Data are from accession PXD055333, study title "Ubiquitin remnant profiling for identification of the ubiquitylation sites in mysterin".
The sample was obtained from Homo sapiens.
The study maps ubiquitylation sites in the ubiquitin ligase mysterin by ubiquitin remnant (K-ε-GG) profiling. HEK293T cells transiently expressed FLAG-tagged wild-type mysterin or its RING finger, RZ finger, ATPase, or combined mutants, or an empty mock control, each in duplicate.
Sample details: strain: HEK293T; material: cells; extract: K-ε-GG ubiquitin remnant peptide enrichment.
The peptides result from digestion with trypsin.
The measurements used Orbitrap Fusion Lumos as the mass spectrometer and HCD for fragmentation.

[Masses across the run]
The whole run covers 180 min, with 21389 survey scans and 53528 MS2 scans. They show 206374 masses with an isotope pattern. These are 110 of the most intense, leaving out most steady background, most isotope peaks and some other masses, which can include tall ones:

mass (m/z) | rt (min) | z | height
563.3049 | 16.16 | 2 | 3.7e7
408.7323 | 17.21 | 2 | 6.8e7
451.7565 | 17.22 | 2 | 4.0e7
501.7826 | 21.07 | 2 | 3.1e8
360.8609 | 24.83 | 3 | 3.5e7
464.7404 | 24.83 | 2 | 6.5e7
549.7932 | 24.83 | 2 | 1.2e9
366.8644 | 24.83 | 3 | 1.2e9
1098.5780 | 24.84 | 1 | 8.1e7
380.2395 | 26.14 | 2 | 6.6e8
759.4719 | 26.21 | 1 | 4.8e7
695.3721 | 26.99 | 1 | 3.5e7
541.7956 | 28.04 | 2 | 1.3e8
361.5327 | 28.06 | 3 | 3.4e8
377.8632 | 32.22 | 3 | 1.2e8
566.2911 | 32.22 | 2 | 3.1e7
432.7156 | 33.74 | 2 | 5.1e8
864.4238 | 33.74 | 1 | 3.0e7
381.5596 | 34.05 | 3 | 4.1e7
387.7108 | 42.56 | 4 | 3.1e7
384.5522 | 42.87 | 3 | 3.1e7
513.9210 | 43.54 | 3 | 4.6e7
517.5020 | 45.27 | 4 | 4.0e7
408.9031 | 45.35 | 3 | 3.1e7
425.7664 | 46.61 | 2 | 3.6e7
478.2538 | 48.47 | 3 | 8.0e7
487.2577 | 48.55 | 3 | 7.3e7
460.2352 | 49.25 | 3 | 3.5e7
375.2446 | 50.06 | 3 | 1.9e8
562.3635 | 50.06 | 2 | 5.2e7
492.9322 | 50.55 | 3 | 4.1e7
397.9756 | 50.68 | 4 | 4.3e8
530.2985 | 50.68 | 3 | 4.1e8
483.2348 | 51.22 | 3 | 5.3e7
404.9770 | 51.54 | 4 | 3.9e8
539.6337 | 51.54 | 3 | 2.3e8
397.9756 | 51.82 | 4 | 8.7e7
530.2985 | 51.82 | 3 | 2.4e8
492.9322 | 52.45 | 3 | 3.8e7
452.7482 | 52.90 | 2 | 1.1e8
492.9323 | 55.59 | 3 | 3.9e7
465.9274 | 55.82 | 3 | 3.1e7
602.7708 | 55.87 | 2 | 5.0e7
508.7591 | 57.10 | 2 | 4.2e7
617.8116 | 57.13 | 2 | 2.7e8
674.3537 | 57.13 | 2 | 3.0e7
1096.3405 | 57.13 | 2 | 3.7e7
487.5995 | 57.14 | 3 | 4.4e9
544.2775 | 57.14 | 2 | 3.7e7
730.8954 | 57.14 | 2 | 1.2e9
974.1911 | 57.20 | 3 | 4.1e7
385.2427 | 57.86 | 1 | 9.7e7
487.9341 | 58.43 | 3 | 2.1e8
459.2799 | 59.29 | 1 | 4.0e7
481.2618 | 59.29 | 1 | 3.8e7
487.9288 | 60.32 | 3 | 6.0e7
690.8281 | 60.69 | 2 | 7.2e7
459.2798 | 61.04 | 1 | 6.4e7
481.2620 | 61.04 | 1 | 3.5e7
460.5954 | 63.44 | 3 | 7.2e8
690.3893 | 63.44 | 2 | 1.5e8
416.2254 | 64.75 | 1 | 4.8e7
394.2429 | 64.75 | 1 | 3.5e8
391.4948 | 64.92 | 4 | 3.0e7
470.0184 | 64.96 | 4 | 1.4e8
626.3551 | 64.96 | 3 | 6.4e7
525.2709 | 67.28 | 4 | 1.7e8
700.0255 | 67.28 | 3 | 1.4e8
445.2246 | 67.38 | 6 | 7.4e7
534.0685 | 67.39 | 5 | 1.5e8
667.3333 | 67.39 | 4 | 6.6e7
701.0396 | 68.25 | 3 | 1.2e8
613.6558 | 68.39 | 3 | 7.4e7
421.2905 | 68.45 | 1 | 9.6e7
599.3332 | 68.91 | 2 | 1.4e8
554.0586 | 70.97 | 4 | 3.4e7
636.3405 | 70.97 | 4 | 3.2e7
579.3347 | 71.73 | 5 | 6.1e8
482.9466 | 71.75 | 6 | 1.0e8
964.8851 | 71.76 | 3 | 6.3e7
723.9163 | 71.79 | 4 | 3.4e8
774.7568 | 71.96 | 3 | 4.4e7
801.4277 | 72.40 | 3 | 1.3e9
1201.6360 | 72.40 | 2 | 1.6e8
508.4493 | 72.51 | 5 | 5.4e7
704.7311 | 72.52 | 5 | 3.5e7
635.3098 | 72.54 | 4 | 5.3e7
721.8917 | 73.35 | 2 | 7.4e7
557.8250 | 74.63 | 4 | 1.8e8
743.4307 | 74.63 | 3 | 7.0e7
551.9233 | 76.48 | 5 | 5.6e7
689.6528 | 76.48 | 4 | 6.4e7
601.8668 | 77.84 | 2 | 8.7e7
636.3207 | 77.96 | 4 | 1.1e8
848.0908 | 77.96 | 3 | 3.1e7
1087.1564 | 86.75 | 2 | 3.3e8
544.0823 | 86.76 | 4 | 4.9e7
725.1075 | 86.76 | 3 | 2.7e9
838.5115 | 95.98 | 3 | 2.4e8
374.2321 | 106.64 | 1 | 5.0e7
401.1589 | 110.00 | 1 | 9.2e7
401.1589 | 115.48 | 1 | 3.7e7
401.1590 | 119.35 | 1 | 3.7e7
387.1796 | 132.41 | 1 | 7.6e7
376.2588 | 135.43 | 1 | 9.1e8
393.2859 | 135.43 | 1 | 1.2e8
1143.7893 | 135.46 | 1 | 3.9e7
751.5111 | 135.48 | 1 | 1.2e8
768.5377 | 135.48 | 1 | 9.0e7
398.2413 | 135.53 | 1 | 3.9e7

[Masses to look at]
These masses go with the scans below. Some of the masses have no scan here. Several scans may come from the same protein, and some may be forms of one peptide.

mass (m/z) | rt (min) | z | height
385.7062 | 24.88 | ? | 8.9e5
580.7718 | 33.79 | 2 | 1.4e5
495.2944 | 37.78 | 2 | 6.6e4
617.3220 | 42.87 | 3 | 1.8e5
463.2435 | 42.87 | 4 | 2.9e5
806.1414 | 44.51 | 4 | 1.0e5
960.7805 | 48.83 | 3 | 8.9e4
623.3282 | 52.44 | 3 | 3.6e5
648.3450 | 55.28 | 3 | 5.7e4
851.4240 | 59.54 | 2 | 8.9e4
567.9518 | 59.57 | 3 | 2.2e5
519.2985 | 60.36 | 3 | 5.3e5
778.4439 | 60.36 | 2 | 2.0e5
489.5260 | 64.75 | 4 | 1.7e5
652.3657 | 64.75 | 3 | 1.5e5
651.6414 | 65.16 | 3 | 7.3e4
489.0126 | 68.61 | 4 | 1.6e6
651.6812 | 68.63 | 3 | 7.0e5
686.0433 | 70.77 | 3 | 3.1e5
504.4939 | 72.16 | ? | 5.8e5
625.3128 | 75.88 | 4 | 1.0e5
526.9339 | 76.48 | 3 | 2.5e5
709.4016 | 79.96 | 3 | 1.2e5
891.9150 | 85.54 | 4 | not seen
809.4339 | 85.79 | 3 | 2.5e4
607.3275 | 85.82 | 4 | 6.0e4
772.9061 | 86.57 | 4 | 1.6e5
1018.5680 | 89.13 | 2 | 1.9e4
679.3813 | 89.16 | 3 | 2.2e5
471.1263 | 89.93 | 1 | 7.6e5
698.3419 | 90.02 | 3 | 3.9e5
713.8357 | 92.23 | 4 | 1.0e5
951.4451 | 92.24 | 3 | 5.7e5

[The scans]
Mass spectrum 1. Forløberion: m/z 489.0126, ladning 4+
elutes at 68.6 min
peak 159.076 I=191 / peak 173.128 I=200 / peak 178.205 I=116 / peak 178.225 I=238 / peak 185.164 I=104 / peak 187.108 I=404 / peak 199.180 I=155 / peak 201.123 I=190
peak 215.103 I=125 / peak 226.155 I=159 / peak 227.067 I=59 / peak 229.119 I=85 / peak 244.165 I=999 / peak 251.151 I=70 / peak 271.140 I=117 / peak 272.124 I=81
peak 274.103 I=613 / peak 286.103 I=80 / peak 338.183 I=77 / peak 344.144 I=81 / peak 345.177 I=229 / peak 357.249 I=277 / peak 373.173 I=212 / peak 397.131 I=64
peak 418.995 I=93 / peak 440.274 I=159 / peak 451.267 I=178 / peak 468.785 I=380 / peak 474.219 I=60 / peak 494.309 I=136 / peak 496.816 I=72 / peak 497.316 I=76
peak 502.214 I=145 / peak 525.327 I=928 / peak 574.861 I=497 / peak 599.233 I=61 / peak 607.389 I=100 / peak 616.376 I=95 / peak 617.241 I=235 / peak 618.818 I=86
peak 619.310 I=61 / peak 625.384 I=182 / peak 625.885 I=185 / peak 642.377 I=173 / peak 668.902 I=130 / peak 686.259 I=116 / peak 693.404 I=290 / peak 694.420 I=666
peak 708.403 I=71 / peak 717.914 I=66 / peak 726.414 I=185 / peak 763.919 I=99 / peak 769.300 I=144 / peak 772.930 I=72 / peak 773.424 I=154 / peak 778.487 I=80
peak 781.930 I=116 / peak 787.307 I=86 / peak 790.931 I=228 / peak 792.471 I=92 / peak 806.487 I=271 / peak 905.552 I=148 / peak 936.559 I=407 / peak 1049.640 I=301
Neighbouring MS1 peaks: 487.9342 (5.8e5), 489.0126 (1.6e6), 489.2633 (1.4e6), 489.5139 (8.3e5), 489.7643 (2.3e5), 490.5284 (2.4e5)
Proposed peptide: TGDVEDSTVLK(gg)SLHLPK
How sure: 0.99
From: FAS-associated factor 1 (FAF1, Q9UNN5)
Peak labels: b(2) (159.076); internal-TV-CO (173.128); internal-DV-CO (187.108); internal-TV (201.123); internal-DV (215.103); y(2)-H2O (226.155); internal-VE (229.119); y(2) (244.165); internal-LH (251.151); internal-GDV (272.124); b(3) (274.103); internal-SLH (338.183); internal-DVE (344.144); a(4) (345.177); y(3) (357.249); b(4) (373.173); internal-SLHL (451.267); y(7)(2+) (468.785); a(5) (474.219); y(4) (494.309); b(5) (502.214); y(8)(2+) (525.327); y(9)(2+) (574.861); b(6)-H2O (599.233); y(5) (607.389); y(10)-H2O(2+) (616.376); b(6) (617.241); y(10)(2+) (625.384); y(10)(2+)+i (625.885); y(11)(2+) (668.902); b(7)-H2O (686.259); y(6) (694.420); y(12)(2+) (726.414); y(13)-H2O(2+) (781.930); b(8)-H2O (787.307); y(13)(2+) (790.931); y(7) (936.559); y(8) (1049.640)

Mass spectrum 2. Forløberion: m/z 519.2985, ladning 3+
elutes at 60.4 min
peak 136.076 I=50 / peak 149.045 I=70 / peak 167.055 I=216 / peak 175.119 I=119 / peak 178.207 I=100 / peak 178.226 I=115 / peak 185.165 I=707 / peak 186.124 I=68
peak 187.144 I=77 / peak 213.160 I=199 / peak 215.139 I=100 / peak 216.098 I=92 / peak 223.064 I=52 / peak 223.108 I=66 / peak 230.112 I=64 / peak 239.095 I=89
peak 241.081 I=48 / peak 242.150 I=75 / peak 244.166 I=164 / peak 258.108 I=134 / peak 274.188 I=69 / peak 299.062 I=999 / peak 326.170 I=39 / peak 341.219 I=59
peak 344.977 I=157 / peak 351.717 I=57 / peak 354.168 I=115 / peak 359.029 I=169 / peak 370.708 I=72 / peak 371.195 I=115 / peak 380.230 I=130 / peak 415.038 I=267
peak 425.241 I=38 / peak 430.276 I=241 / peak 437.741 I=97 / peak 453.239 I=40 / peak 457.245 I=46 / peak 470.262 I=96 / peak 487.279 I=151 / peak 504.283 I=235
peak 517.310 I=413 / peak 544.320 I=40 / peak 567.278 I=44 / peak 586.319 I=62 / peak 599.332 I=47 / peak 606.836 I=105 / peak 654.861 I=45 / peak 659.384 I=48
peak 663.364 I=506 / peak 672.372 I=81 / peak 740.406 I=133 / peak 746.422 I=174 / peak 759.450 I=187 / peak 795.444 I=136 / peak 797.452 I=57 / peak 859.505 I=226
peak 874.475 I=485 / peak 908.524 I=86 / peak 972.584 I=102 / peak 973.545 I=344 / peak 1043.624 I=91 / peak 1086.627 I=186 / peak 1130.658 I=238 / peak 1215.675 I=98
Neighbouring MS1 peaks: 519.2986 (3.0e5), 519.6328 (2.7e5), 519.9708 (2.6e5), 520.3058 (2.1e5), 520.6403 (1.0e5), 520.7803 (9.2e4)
Proposed peptide: VIQEIVDK(gg)SGVVR
How sure: 0.99
From: RNA-binding protein FXR1 (FXR1, P51114) (or a close relative)
Peak labels: y(1) (175.119); a(2) (185.165); b(2) (213.160); internal-QE-CO (230.112); internal-IQ (242.150); internal-QE (258.108); y(2) (274.188); b(3) (341.219); internal-IQE (371.195); y(6)(2+) (380.230); y(4) (430.276); y(7)(2+) (437.741); b(4)-NH3 (453.239); b(4) (470.262); y(8)(2+) (487.279); y(5) (517.310); y(10)-H2O(2+) (599.332); y(11)-H2O(2+) (663.364); y(11)(2+) (672.372); y(6) (759.450); y(7) (874.475); y(8) (973.545); y(9) (1086.627); y(10) (1215.675)

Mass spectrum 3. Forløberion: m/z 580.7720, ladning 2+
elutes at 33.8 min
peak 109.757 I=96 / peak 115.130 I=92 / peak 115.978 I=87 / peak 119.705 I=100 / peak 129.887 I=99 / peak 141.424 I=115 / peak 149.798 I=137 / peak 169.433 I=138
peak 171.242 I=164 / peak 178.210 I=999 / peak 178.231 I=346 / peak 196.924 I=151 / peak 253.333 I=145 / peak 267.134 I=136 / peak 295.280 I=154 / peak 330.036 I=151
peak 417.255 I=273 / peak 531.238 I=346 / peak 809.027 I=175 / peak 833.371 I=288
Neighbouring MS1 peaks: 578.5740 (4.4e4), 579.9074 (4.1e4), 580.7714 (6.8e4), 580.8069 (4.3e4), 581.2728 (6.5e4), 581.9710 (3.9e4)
Proposed peptide: VPMEDGDK(gg)R
How sure: 0.90
From: Bone marrow stromal antigen 2 (BST2, Q10589)
Peak labels: y(2) (417.255); y(8)(2+) (531.238); y(6) (833.371)

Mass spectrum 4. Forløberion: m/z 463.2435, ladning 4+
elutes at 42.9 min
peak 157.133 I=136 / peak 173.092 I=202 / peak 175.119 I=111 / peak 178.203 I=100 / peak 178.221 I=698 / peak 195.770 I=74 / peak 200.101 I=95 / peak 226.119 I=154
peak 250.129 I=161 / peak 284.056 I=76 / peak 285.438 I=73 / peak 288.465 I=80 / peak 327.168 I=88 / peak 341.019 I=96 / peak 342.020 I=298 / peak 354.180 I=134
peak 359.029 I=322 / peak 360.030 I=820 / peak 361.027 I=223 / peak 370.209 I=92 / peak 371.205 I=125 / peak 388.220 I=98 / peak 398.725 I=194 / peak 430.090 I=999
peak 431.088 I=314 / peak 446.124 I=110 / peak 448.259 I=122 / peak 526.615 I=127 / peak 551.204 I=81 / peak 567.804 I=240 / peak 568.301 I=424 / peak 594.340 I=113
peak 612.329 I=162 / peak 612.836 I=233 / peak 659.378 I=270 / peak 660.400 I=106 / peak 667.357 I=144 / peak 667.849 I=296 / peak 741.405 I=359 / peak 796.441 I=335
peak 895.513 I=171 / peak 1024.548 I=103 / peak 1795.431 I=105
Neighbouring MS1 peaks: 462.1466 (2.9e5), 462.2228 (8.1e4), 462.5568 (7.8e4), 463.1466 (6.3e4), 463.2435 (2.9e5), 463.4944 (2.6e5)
Proposed peptide: TATPQQAQEVHEK(gg)LR
How sure: 0.99
From: Triosephosphate isomerase (TPI1, P60174)
Peak labels: b(2) (173.092); y(1) (175.119); internal-TPQ (327.168); internal-PQQ (354.180); y(5)(2+) (398.725); y(6)(2+) (448.259); y(8)-H2O(2+) (567.804); y(8)-NH3(2+) (568.301); y(9)(2+) (612.329); y(9)(2+)+i (612.836); y(4) (659.378); y(10)-H2O(2+) (667.357); y(10)-NH3(2+) (667.849); y(5) (796.441); y(6) (895.513); y(7) (1024.548)

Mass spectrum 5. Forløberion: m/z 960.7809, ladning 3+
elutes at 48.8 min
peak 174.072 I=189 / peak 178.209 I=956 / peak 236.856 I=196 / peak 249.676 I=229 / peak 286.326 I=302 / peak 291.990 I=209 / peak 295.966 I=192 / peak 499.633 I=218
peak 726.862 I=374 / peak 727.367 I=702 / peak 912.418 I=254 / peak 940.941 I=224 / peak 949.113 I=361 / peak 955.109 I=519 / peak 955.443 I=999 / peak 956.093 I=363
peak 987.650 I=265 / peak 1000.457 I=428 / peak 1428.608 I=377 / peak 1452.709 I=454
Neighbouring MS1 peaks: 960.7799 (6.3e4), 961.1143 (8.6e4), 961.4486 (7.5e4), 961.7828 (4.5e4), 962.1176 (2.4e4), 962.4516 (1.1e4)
Proposed peptide: KPEDVLDDDDAGSAPLK(gg)SSGQHQNDK
How sure: 0.55
Runners-up: anything else, 0.45
From: Basigin (BSG, P35613), if the peptide is right
Peak labels: y(12)(2+) (726.862); b(8) (912.418); b(17)(2+) (940.941); prec-NH3(3+) (955.109); prec-NH3(3+)+i (955.443); y(9) (1000.457); b(14) (1428.608); y(12) (1452.709)

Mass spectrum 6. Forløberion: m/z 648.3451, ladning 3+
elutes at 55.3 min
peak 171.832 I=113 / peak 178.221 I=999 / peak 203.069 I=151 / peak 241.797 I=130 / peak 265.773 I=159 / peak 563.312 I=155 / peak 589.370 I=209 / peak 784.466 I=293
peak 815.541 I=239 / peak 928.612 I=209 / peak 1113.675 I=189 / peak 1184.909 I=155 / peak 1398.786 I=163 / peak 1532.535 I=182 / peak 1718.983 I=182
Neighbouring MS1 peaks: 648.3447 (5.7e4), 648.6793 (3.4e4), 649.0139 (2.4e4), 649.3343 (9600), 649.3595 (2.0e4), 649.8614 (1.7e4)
Proposed peptide: SDGAEGQGQGQLLIK(gg)TVK
How sure: 0.60
Runners-up: anything else, 0.40
From: Nucleoporin NUP188 (NUP188, Q5SRE5), if the peptide is right
Peak labels: b(2) (203.069); y(4) (589.370); y(6) (815.541); y(7) (928.612)

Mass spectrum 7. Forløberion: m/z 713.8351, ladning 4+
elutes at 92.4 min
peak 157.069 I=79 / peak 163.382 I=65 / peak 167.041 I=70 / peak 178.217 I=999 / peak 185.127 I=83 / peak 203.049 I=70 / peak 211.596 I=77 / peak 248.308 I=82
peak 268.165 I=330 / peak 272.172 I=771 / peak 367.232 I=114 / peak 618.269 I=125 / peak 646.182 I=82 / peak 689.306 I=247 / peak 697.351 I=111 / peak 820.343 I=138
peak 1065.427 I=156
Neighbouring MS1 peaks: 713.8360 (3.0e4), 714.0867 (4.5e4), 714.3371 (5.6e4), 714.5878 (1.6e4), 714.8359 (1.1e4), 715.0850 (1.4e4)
Proposed peptide: ALTVPELTQQMFDAK(gg)NMMAAC(cam)DPR
How sure: 0.90
From: Tubulin beta-4B chain (TUBB4B, P68371) (or a close relative)
Peak labels: b(2) (185.127); b(3)-H2O (268.165); y(2) (272.172); b(4)-H2O (367.232); y(5) (618.269); y(6) (689.306); internal-PELTQQ (697.351); y(7) (820.343); y(9) (1065.427)

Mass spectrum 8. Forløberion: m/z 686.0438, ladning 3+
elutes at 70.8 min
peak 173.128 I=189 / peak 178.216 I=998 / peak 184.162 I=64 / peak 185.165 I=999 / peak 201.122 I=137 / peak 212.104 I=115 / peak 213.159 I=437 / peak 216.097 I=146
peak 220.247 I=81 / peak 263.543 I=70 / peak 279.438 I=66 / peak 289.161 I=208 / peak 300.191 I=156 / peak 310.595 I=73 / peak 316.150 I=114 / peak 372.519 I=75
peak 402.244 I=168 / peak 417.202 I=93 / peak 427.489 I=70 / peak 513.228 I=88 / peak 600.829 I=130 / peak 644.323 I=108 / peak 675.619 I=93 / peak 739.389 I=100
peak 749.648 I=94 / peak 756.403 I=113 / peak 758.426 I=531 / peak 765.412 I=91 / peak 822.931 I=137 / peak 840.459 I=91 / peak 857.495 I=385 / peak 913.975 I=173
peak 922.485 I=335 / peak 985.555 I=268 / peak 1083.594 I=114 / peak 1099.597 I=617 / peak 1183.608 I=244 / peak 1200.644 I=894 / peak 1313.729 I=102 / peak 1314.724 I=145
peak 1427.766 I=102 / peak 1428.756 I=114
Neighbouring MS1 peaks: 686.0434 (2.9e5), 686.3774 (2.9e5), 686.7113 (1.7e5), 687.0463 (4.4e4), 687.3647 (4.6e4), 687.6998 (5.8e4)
Proposed peptide: VLSLDTNITNQVNK(gg)LNR
How sure: 0.99
From: DNA polymerase epsilon catalytic subunit A (POLE, Q07864)
Peak labels: internal-LS-CO (173.128); a(2) (185.165); internal-LS (201.122); b(2) (213.159); internal-TN (216.097); y(2) (289.161); b(3) (300.191); internal-SLD (316.150); y(3) (402.244); y(9)(2+) (600.829); y(12)-NH3(2+) (756.403); y(5) (758.426); y(6) (857.495); y(15)-NH3(2+) (913.975); y(15)(2+) (922.485); y(7) (985.555); y(8) (1099.597); y(9)-NH3 (1183.608); y(9) (1200.644); y(10) (1313.729); y(10)+i (1314.724); y(11) (1427.766)

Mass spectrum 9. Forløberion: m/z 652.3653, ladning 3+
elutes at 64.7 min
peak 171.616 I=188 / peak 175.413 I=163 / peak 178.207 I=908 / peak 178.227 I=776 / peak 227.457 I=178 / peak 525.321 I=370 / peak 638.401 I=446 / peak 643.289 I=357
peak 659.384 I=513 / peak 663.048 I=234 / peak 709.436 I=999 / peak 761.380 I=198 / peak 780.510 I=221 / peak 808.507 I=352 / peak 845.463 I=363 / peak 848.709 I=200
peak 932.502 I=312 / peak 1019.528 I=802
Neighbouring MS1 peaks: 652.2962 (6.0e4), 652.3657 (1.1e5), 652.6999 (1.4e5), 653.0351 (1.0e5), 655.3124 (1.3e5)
Proposed peptide: RGPTLIAVQSSWELK(gg)R
How sure: 0.99
From: DNA polymerase epsilon catalytic subunit A (POLE, Q07864)
Peak labels: b(5) (525.321); b(6) (638.401); y(4) (659.384); b(7) (709.436); a(8) (780.510); b(8) (808.507); y(5) (845.463); y(6) (932.502); y(7) (1019.528)

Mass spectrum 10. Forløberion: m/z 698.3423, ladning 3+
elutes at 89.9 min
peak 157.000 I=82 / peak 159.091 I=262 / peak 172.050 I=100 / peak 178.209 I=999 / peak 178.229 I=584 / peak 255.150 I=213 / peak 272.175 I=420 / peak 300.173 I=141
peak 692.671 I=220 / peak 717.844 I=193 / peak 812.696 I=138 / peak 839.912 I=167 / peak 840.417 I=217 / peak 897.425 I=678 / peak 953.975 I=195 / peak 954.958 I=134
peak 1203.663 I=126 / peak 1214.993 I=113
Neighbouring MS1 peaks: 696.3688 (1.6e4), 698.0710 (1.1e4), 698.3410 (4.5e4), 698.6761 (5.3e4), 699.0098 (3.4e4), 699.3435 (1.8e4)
Proposed peptide: WLDMLNNWDKWMAK(gg)K
How sure: 0.40
Runners-up: WLDMLNNWDKWMAKK(gg), 0.25; WLDMLNNWDK(gg)WMAKK, 0.20
The peaks do not settle the modification site.
From: TBC1 domain family member 10A (TBC1D10A, Q9BXI6)
Peak labels for the leading candidate: Imm-W (159.091); a(2) (272.175); b(2) (300.173); prec-NH3(3+) (692.671); y(10)(2+) (717.844); y(12)(2+) (839.912); y(12)(2+)+i (840.417); y(13)(2+) (897.425); y(14)(2+) (953.975)

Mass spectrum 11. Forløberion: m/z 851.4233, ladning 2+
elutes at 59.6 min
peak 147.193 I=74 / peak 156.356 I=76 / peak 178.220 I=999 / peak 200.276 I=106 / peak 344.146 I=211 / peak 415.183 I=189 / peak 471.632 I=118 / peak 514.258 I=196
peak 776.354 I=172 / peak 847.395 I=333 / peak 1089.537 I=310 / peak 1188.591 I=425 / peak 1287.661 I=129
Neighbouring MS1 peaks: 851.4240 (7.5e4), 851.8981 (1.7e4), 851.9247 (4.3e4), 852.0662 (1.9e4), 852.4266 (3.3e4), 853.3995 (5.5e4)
Proposed peptide: DLDAVVK(gg)ATQEENR
How sure: 0.90
From: Transforming acidic coiled-coil-containing protein 3 (TACC3, Q9Y6A5)
Peak labels: b(3) (344.146); b(4) (415.183); b(5) (514.258); y(6) (776.354); y(7) (847.395); y(8) (1089.537); y(9) (1188.591); y(10) (1287.661)

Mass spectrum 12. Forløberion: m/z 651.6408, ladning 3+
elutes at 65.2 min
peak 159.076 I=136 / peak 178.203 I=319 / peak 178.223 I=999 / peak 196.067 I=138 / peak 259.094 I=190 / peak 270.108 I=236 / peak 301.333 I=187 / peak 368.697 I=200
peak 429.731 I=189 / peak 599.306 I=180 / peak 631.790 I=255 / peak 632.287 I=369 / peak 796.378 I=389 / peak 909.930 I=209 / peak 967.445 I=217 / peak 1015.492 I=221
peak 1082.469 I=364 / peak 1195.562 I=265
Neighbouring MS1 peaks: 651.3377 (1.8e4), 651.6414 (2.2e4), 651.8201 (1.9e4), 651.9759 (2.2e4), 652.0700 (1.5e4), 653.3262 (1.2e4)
Proposed peptide: ASEVEEILDGNDEK(gg)YK
How sure: 0.85
Runners-up: anything else, 0.15
From: SWI/SNF-related matrix-associated actin-dependent regulator of chromatin subfamily B member 1 (SMARCB1, Q12824)
Peak labels: b(2) (159.076); b(3)-H2O (270.108); y(5) (796.378); y(7) (967.445); y(8) (1082.469); y(9) (1195.562)

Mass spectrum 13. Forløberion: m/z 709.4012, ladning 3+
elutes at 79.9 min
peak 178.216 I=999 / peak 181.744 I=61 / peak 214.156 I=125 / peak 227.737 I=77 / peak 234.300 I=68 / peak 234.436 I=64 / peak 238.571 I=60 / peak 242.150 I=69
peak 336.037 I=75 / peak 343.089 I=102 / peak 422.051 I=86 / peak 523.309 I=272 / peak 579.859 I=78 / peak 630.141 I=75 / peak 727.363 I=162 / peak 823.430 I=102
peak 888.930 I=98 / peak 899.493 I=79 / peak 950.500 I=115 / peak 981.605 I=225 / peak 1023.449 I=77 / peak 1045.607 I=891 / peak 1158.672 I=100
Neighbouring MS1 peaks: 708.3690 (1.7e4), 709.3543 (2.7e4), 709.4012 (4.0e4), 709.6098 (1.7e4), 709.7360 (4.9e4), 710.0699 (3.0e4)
Proposed peptide: QILENELQIPVSK(gg)M(ox)LLK
How sure: 0.80
Runners-up: QILENELQIPVSKM(ox)LLK(gg), 0.10
The peaks do not settle the modification site.
From: FAS-associated factor 1 (FAF1, Q9UNN5)
Peak labels for the leading candidate: a(2) (214.156); b(2) (242.150); y(8)(2+) (523.309); b(6) (727.363); b(8)-H2O (950.500); y(8)-CH4SO (981.605); y(8) (1045.607)

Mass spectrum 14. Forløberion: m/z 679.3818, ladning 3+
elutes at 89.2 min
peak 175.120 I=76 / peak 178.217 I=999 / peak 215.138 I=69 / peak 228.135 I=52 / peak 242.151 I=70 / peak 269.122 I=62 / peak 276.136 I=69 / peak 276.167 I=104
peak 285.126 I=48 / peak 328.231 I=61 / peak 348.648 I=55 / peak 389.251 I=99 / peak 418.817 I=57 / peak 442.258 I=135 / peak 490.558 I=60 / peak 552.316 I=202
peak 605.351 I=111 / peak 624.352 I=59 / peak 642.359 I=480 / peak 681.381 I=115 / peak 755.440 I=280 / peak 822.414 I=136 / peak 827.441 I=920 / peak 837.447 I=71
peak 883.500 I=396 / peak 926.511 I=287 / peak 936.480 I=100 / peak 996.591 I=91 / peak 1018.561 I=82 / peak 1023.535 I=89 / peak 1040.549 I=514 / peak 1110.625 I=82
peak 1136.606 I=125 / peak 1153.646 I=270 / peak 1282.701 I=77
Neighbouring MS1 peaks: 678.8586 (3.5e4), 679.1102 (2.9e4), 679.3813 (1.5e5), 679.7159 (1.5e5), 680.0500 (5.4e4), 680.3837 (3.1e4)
Proposed peptide: K(gg)IGGTAIQLNVFQYLTR
How sure: 0.99
From: Nucleoporin NUP188 (NUP188, Q5SRE5)
Peak labels: y(1) (175.120); internal-LT (215.138); internal-LN (228.135); internal-IQ (242.151); internal-FQ (276.136); y(2) (276.167); a(2) (328.231); y(3) (389.251); b(8)(2+) (442.258); y(4) (552.316); b(11)(2+) (605.351); b(6)-H2O (624.352); b(6) (642.359); b(7) (755.440); y(6) (827.441); b(8) (883.500); y(7) (926.511); b(9) (996.591); y(8)-NH3 (1023.535); y(8) (1040.549); b(10) (1110.625); y(9)-NH3 (1136.606); y(9) (1153.646)

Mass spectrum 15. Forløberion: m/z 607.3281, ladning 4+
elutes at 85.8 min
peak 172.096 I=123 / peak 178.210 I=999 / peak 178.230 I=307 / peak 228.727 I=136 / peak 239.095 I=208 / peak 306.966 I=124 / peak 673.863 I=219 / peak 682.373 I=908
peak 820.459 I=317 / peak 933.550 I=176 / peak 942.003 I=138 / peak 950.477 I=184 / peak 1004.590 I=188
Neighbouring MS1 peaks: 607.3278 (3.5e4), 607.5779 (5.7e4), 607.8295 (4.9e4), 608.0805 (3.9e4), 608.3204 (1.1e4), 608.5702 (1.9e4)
Proposed peptide: GLK(gg)MSATFIGNSTAIQELFKR
How sure: 0.90
From: Tubulin beta-4B chain (TUBB4B, P68371) (or a close relative)
Peak labels: y(12)-NH3(2+) (673.863); y(12)(2+) (682.373); y(6) (820.459); y(7) (933.550); y(17)(2+) (942.003); b(8) (950.477); y(8) (1004.590)

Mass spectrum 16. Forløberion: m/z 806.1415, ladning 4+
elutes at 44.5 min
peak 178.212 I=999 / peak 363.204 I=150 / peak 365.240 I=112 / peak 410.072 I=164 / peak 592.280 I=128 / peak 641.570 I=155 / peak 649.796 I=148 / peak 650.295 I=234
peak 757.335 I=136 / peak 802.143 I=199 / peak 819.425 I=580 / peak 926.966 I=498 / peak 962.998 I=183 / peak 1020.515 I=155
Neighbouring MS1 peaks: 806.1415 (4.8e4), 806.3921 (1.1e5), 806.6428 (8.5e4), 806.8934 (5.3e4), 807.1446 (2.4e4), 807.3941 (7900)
Proposed peptide: RKPEDVLDDDDAGSAPLKSSGQHQNDK(gg)GK
How sure: 0.40
Runners-up: RKPEDVLDDDDAGSAPLKSSGQHQNDKGK(gg), 0.25; RKPEDVLDDDDAGSAPLK(gg)SSGQHQNDKGK, 0.25
The peaks do not settle the modification site.
From: Basigin (BSG, P35613)
Peak labels for the leading candidate: b(6)(2+) (363.204); b(10)(2+) (592.280); b(11)(2+) (649.796); y(11)(2+) (650.295); b(14)(2+) (757.335); y(14)(2+) (819.425); y(17)(2+) (926.966)

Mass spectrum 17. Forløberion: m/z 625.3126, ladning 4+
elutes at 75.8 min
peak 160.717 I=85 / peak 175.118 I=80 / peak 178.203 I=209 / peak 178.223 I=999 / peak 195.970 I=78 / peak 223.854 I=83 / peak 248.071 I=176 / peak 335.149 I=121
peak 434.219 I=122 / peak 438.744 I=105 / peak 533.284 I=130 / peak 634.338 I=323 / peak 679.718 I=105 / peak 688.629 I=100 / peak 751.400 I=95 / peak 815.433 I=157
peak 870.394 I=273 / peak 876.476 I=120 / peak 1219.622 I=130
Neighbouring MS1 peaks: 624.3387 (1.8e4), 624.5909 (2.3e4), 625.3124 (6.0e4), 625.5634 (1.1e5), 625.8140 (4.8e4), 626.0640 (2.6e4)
Proposed peptide: SC(cam)FGHPLAPQALEDVK(gg)TVVC(cam)R
How sure: 0.90
From: Mitochondrial Rho GTPase 2 (RHOT2, Q8IXI1)
Peak labels: y(1) (175.118); b(2) (248.071); y(2) (335.149); y(3) (434.219); y(6)(2+) (438.744); y(4) (533.284); y(5) (634.338); b(8) (870.394); y(6) (876.476); y(9) (1219.622)

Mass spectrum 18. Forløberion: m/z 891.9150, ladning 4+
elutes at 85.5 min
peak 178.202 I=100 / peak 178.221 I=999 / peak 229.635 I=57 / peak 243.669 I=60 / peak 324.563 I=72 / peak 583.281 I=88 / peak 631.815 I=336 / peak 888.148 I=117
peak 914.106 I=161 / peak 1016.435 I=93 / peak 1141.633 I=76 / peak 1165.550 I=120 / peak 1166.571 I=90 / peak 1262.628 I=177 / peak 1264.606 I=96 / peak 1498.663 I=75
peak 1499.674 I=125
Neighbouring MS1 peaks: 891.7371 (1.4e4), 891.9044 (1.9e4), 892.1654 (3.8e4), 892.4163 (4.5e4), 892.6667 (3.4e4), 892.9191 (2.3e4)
Proposed peptide: SSEHINEGETAMLVC(cam)K(gg)SESVPPVTDWAWYK
How sure: 0.60
Runners-up: anything else, 0.40
From: Basigin (BSG, P35613), if the peptide is right
Peak labels: y(9)(2+) (583.281); y(10)(2+) (631.815); y(9) (1165.550); y(10) (1262.628); b(14) (1498.663); b(26)(2+) (1499.674)

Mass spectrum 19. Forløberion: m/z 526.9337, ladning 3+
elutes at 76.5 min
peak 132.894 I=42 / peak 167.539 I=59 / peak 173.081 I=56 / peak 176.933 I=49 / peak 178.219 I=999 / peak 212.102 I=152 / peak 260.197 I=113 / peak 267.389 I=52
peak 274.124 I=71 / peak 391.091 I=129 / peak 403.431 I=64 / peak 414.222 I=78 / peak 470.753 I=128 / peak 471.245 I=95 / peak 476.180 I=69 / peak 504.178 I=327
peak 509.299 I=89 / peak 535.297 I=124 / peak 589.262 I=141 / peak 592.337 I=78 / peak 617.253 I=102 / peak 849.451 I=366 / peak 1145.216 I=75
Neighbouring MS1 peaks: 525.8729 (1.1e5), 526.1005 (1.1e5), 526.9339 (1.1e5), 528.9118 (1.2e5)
Proposed peptide: IC(cam)DDLISK(gg)MEKI
How sure: 0.80
Runners-up: IC(cam)DDLISKMEK(gg)I, 0.10
The peaks do not settle the modification site.
From: Transforming acidic coiled-coil-containing protein 3 (TACC3, Q9Y6A5)
Peak labels for the leading candidate: y(2) (260.197); b(2) (274.124); internal-C(cam)DD (391.091); a(4) (476.180); b(4) (504.178); a(5) (589.262); b(5) (617.253); y(6) (849.451)

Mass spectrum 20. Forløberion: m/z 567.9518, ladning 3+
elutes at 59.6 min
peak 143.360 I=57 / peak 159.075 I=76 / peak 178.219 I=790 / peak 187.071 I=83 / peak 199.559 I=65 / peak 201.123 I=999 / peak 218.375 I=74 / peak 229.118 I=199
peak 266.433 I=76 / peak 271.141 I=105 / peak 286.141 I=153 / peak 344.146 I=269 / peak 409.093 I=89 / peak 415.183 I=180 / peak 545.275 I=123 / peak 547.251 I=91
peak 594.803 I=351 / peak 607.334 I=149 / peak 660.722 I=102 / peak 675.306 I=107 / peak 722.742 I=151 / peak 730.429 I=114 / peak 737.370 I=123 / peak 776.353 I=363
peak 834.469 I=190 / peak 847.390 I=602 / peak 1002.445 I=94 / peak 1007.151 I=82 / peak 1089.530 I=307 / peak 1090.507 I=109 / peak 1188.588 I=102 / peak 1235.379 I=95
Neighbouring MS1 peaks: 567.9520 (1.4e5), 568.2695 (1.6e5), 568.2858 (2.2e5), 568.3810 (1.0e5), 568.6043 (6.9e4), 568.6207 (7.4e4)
The same neutral mass as scan 11, at another charge and at about the same time. Recurring here: scan 11's b(3), b(4), y(6), y(7), y(8) and y(9).
Proposed peptide: DLDAVVK(gg)ATQEENR
How sure: 0.99
From: Transforming acidic coiled-coil-containing protein 3 (TACC3, Q9Y6A5)
Peak labels: internal-DA-CO (159.075); internal-DA (187.071); a(2) (201.123); b(2) (229.118); internal-DAV (286.141); b(3) (344.146); b(4) (415.183); y(4) (547.251); y(9)(2+) (594.803); y(5) (675.306); y(12)(2+) (737.370); y(6) (776.353); y(7) (847.390); y(8) (1089.530); y(9) (1188.588)

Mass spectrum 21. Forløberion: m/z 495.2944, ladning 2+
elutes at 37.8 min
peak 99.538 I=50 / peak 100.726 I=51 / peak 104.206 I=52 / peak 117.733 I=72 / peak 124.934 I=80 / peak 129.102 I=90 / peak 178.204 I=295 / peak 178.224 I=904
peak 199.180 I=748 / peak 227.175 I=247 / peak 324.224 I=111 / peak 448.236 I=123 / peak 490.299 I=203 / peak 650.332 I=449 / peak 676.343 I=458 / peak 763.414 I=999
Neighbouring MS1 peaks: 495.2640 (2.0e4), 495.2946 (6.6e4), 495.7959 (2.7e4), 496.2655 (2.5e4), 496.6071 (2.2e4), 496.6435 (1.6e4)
Proposed peptide: IILC(cam)TK(gg)K
How sure: 0.90
Runners-up: IILC(cam)TKK(gg), 0.05
The peaks do not settle the modification site.
From: DNA polymerase epsilon catalytic subunit A (POLE, Q07864)
Peak labels for the leading candidate: y(1)-H2O (129.102); a(2) (199.180); b(2) (227.175); y(3) (490.299); y(4) (650.332); y(5) (763.414)

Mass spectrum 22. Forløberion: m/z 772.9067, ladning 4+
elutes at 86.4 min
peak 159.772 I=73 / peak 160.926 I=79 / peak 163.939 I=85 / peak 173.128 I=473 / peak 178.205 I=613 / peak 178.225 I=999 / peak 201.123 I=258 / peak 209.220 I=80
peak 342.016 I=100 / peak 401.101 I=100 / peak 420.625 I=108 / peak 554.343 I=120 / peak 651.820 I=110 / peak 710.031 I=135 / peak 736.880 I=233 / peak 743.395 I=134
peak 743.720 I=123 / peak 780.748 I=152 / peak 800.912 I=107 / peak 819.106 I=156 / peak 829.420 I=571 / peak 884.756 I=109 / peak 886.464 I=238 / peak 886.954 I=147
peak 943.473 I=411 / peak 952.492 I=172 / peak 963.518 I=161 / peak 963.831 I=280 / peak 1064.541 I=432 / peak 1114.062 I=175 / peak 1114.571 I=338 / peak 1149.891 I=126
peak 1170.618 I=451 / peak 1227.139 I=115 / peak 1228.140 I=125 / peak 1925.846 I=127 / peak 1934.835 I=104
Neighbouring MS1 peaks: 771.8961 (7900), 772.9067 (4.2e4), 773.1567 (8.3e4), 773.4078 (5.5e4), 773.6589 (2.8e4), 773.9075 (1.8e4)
Proposed peptide: SLSSNFILVK(gg)DLGQGIQNSVTDRPETR
How sure: 0.90
From: Regulatory solute carrier protein family 1 member 1 (RSC1A1, Q92681)
Peak labels: a(2) (173.128); b(2) (201.123); y(11)(2+) (651.820); y(18)(3+) (710.031); y(13)(2+) (736.880); y(20)(3+) (780.748); y(14)(2+) (800.912); y(15)(2+) (829.420); y(17)(2+) (943.473); y(25)(3+) (963.518); y(18)(2+) (1064.541); y(19)(2+) (1114.062); y(19)(2+)+i (1114.571); y(20)(2+) (1170.618); y(21)(2+) (1227.139)

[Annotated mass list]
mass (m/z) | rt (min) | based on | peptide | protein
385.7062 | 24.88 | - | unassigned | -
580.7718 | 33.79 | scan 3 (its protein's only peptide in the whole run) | VPMEDGDK(gg)R | BST2 (rests on one peptide)
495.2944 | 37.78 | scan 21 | IILC(cam)TK(gg)K (site uncertain) | POLE
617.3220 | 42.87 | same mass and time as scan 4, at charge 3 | TATPQQAQEVHEK(gg)LR | TPI1
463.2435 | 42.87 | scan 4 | TATPQQAQEVHEK(gg)LR | TPI1
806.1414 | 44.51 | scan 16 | RKPEDVLDDDDAGSAPLKSSGQHQNDK(gg)GK (site uncertain) | BSG
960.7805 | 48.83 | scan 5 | KPEDVLDDDDAGSAPLK(gg)SSGQHQNDK (uncertain) | BSG, if the peptide is right
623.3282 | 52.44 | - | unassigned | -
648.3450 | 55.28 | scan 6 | SDGAEGQGQGQLLIK(gg)TVK (uncertain) | NUP188, if the peptide is right
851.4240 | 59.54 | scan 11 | DLDAVVK(gg)ATQEENR | TACC3
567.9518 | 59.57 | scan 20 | DLDAVVK(gg)ATQEENR | TACC3
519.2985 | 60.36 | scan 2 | VIQEIVDK(gg)SGVVR | FXR1 (or a close relative)
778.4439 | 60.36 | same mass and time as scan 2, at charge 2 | VIQEIVDK(gg)SGVVR | FXR1 (or a close relative)
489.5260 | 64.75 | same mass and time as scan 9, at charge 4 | RGPTLIAVQSSWELK(gg)R | POLE
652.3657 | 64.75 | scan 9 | RGPTLIAVQSSWELK(gg)R | POLE
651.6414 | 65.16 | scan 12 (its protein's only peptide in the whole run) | ASEVEEILDGNDEK(gg)YK | SMARCB1 (rests on one peptide)
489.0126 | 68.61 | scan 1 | TGDVEDSTVLK(gg)SLHLPK | FAF1
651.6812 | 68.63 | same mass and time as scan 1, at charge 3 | TGDVEDSTVLK(gg)SLHLPK | FAF1
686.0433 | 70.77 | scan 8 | VLSLDTNITNQVNK(gg)LNR | POLE
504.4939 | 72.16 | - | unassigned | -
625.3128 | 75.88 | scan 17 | SC(cam)FGHPLAPQALEDVK(gg)TVVC(cam)R | RHOT2
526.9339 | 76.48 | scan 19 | IC(cam)DDLISK(gg)MEKI (site uncertain) | TACC3
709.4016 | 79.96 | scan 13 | QILENELQIPVSK(gg)M(ox)LLK (site uncertain) | FAF1
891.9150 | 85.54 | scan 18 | SSEHINEGETAMLVC(cam)K(gg)SESVPPVTDWAWYK (uncertain) | BSG, if the peptide is right
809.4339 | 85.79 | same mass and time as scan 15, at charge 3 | GLK(gg)MSATFIGNSTAIQELFKR | TUBB4B (or a close relative)
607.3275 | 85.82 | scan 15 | GLK(gg)MSATFIGNSTAIQELFKR | TUBB4B (or a close relative)
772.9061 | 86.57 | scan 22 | SLSSNFILVK(gg)DLGQGIQNSVTDRPETR | RSC1A1
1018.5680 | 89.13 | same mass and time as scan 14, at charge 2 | K(gg)IGGTAIQLNVFQYLTR | NUP188
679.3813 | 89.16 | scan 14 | K(gg)IGGTAIQLNVFQYLTR | NUP188
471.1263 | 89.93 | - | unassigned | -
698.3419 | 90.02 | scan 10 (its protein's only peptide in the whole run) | WLDMLNNWDKWMAK(gg)K (site uncertain) | TBC1D10A (rests on one peptide)
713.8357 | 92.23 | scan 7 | ALTVPELTQQMFDAK(gg)NMMAAC(cam)DPR | TUBB4B (or a close relative)
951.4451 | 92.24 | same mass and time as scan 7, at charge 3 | ALTVPELTQQMFDAK(gg)NMMAAC(cam)DPR | TUBB4B (or a close relative)

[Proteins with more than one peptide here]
- Scans 1 and 13: 2 peptides of FAS-associated factor 1 (FAF1, Q9UNN5). These scans cover residues 127-143 and 147-163 of its 650 residues.
- Scans 7 and 15: 2 peptides of Tubulin beta-4B chain (TUBB4B, P68371). These scans cover residues 283-306 and 360-380 of its 445 residues. Each could also come from a close relative.
- Scans 8, 9 and 21: 3 peptides of DNA polymerase epsilon catalytic subunit A (POLE, Q07864). These scans cover residues 1580-1595, 1871-1877 and 2111-2127 of its 2286 residues.
- Scans 11, 19 and 20: 2 peptides of Transforming acidic coiled-coil-containing protein 3 (TACC3, Q9Y6A5). These scans cover residues 643-656 and 827-838 of its 838 residues.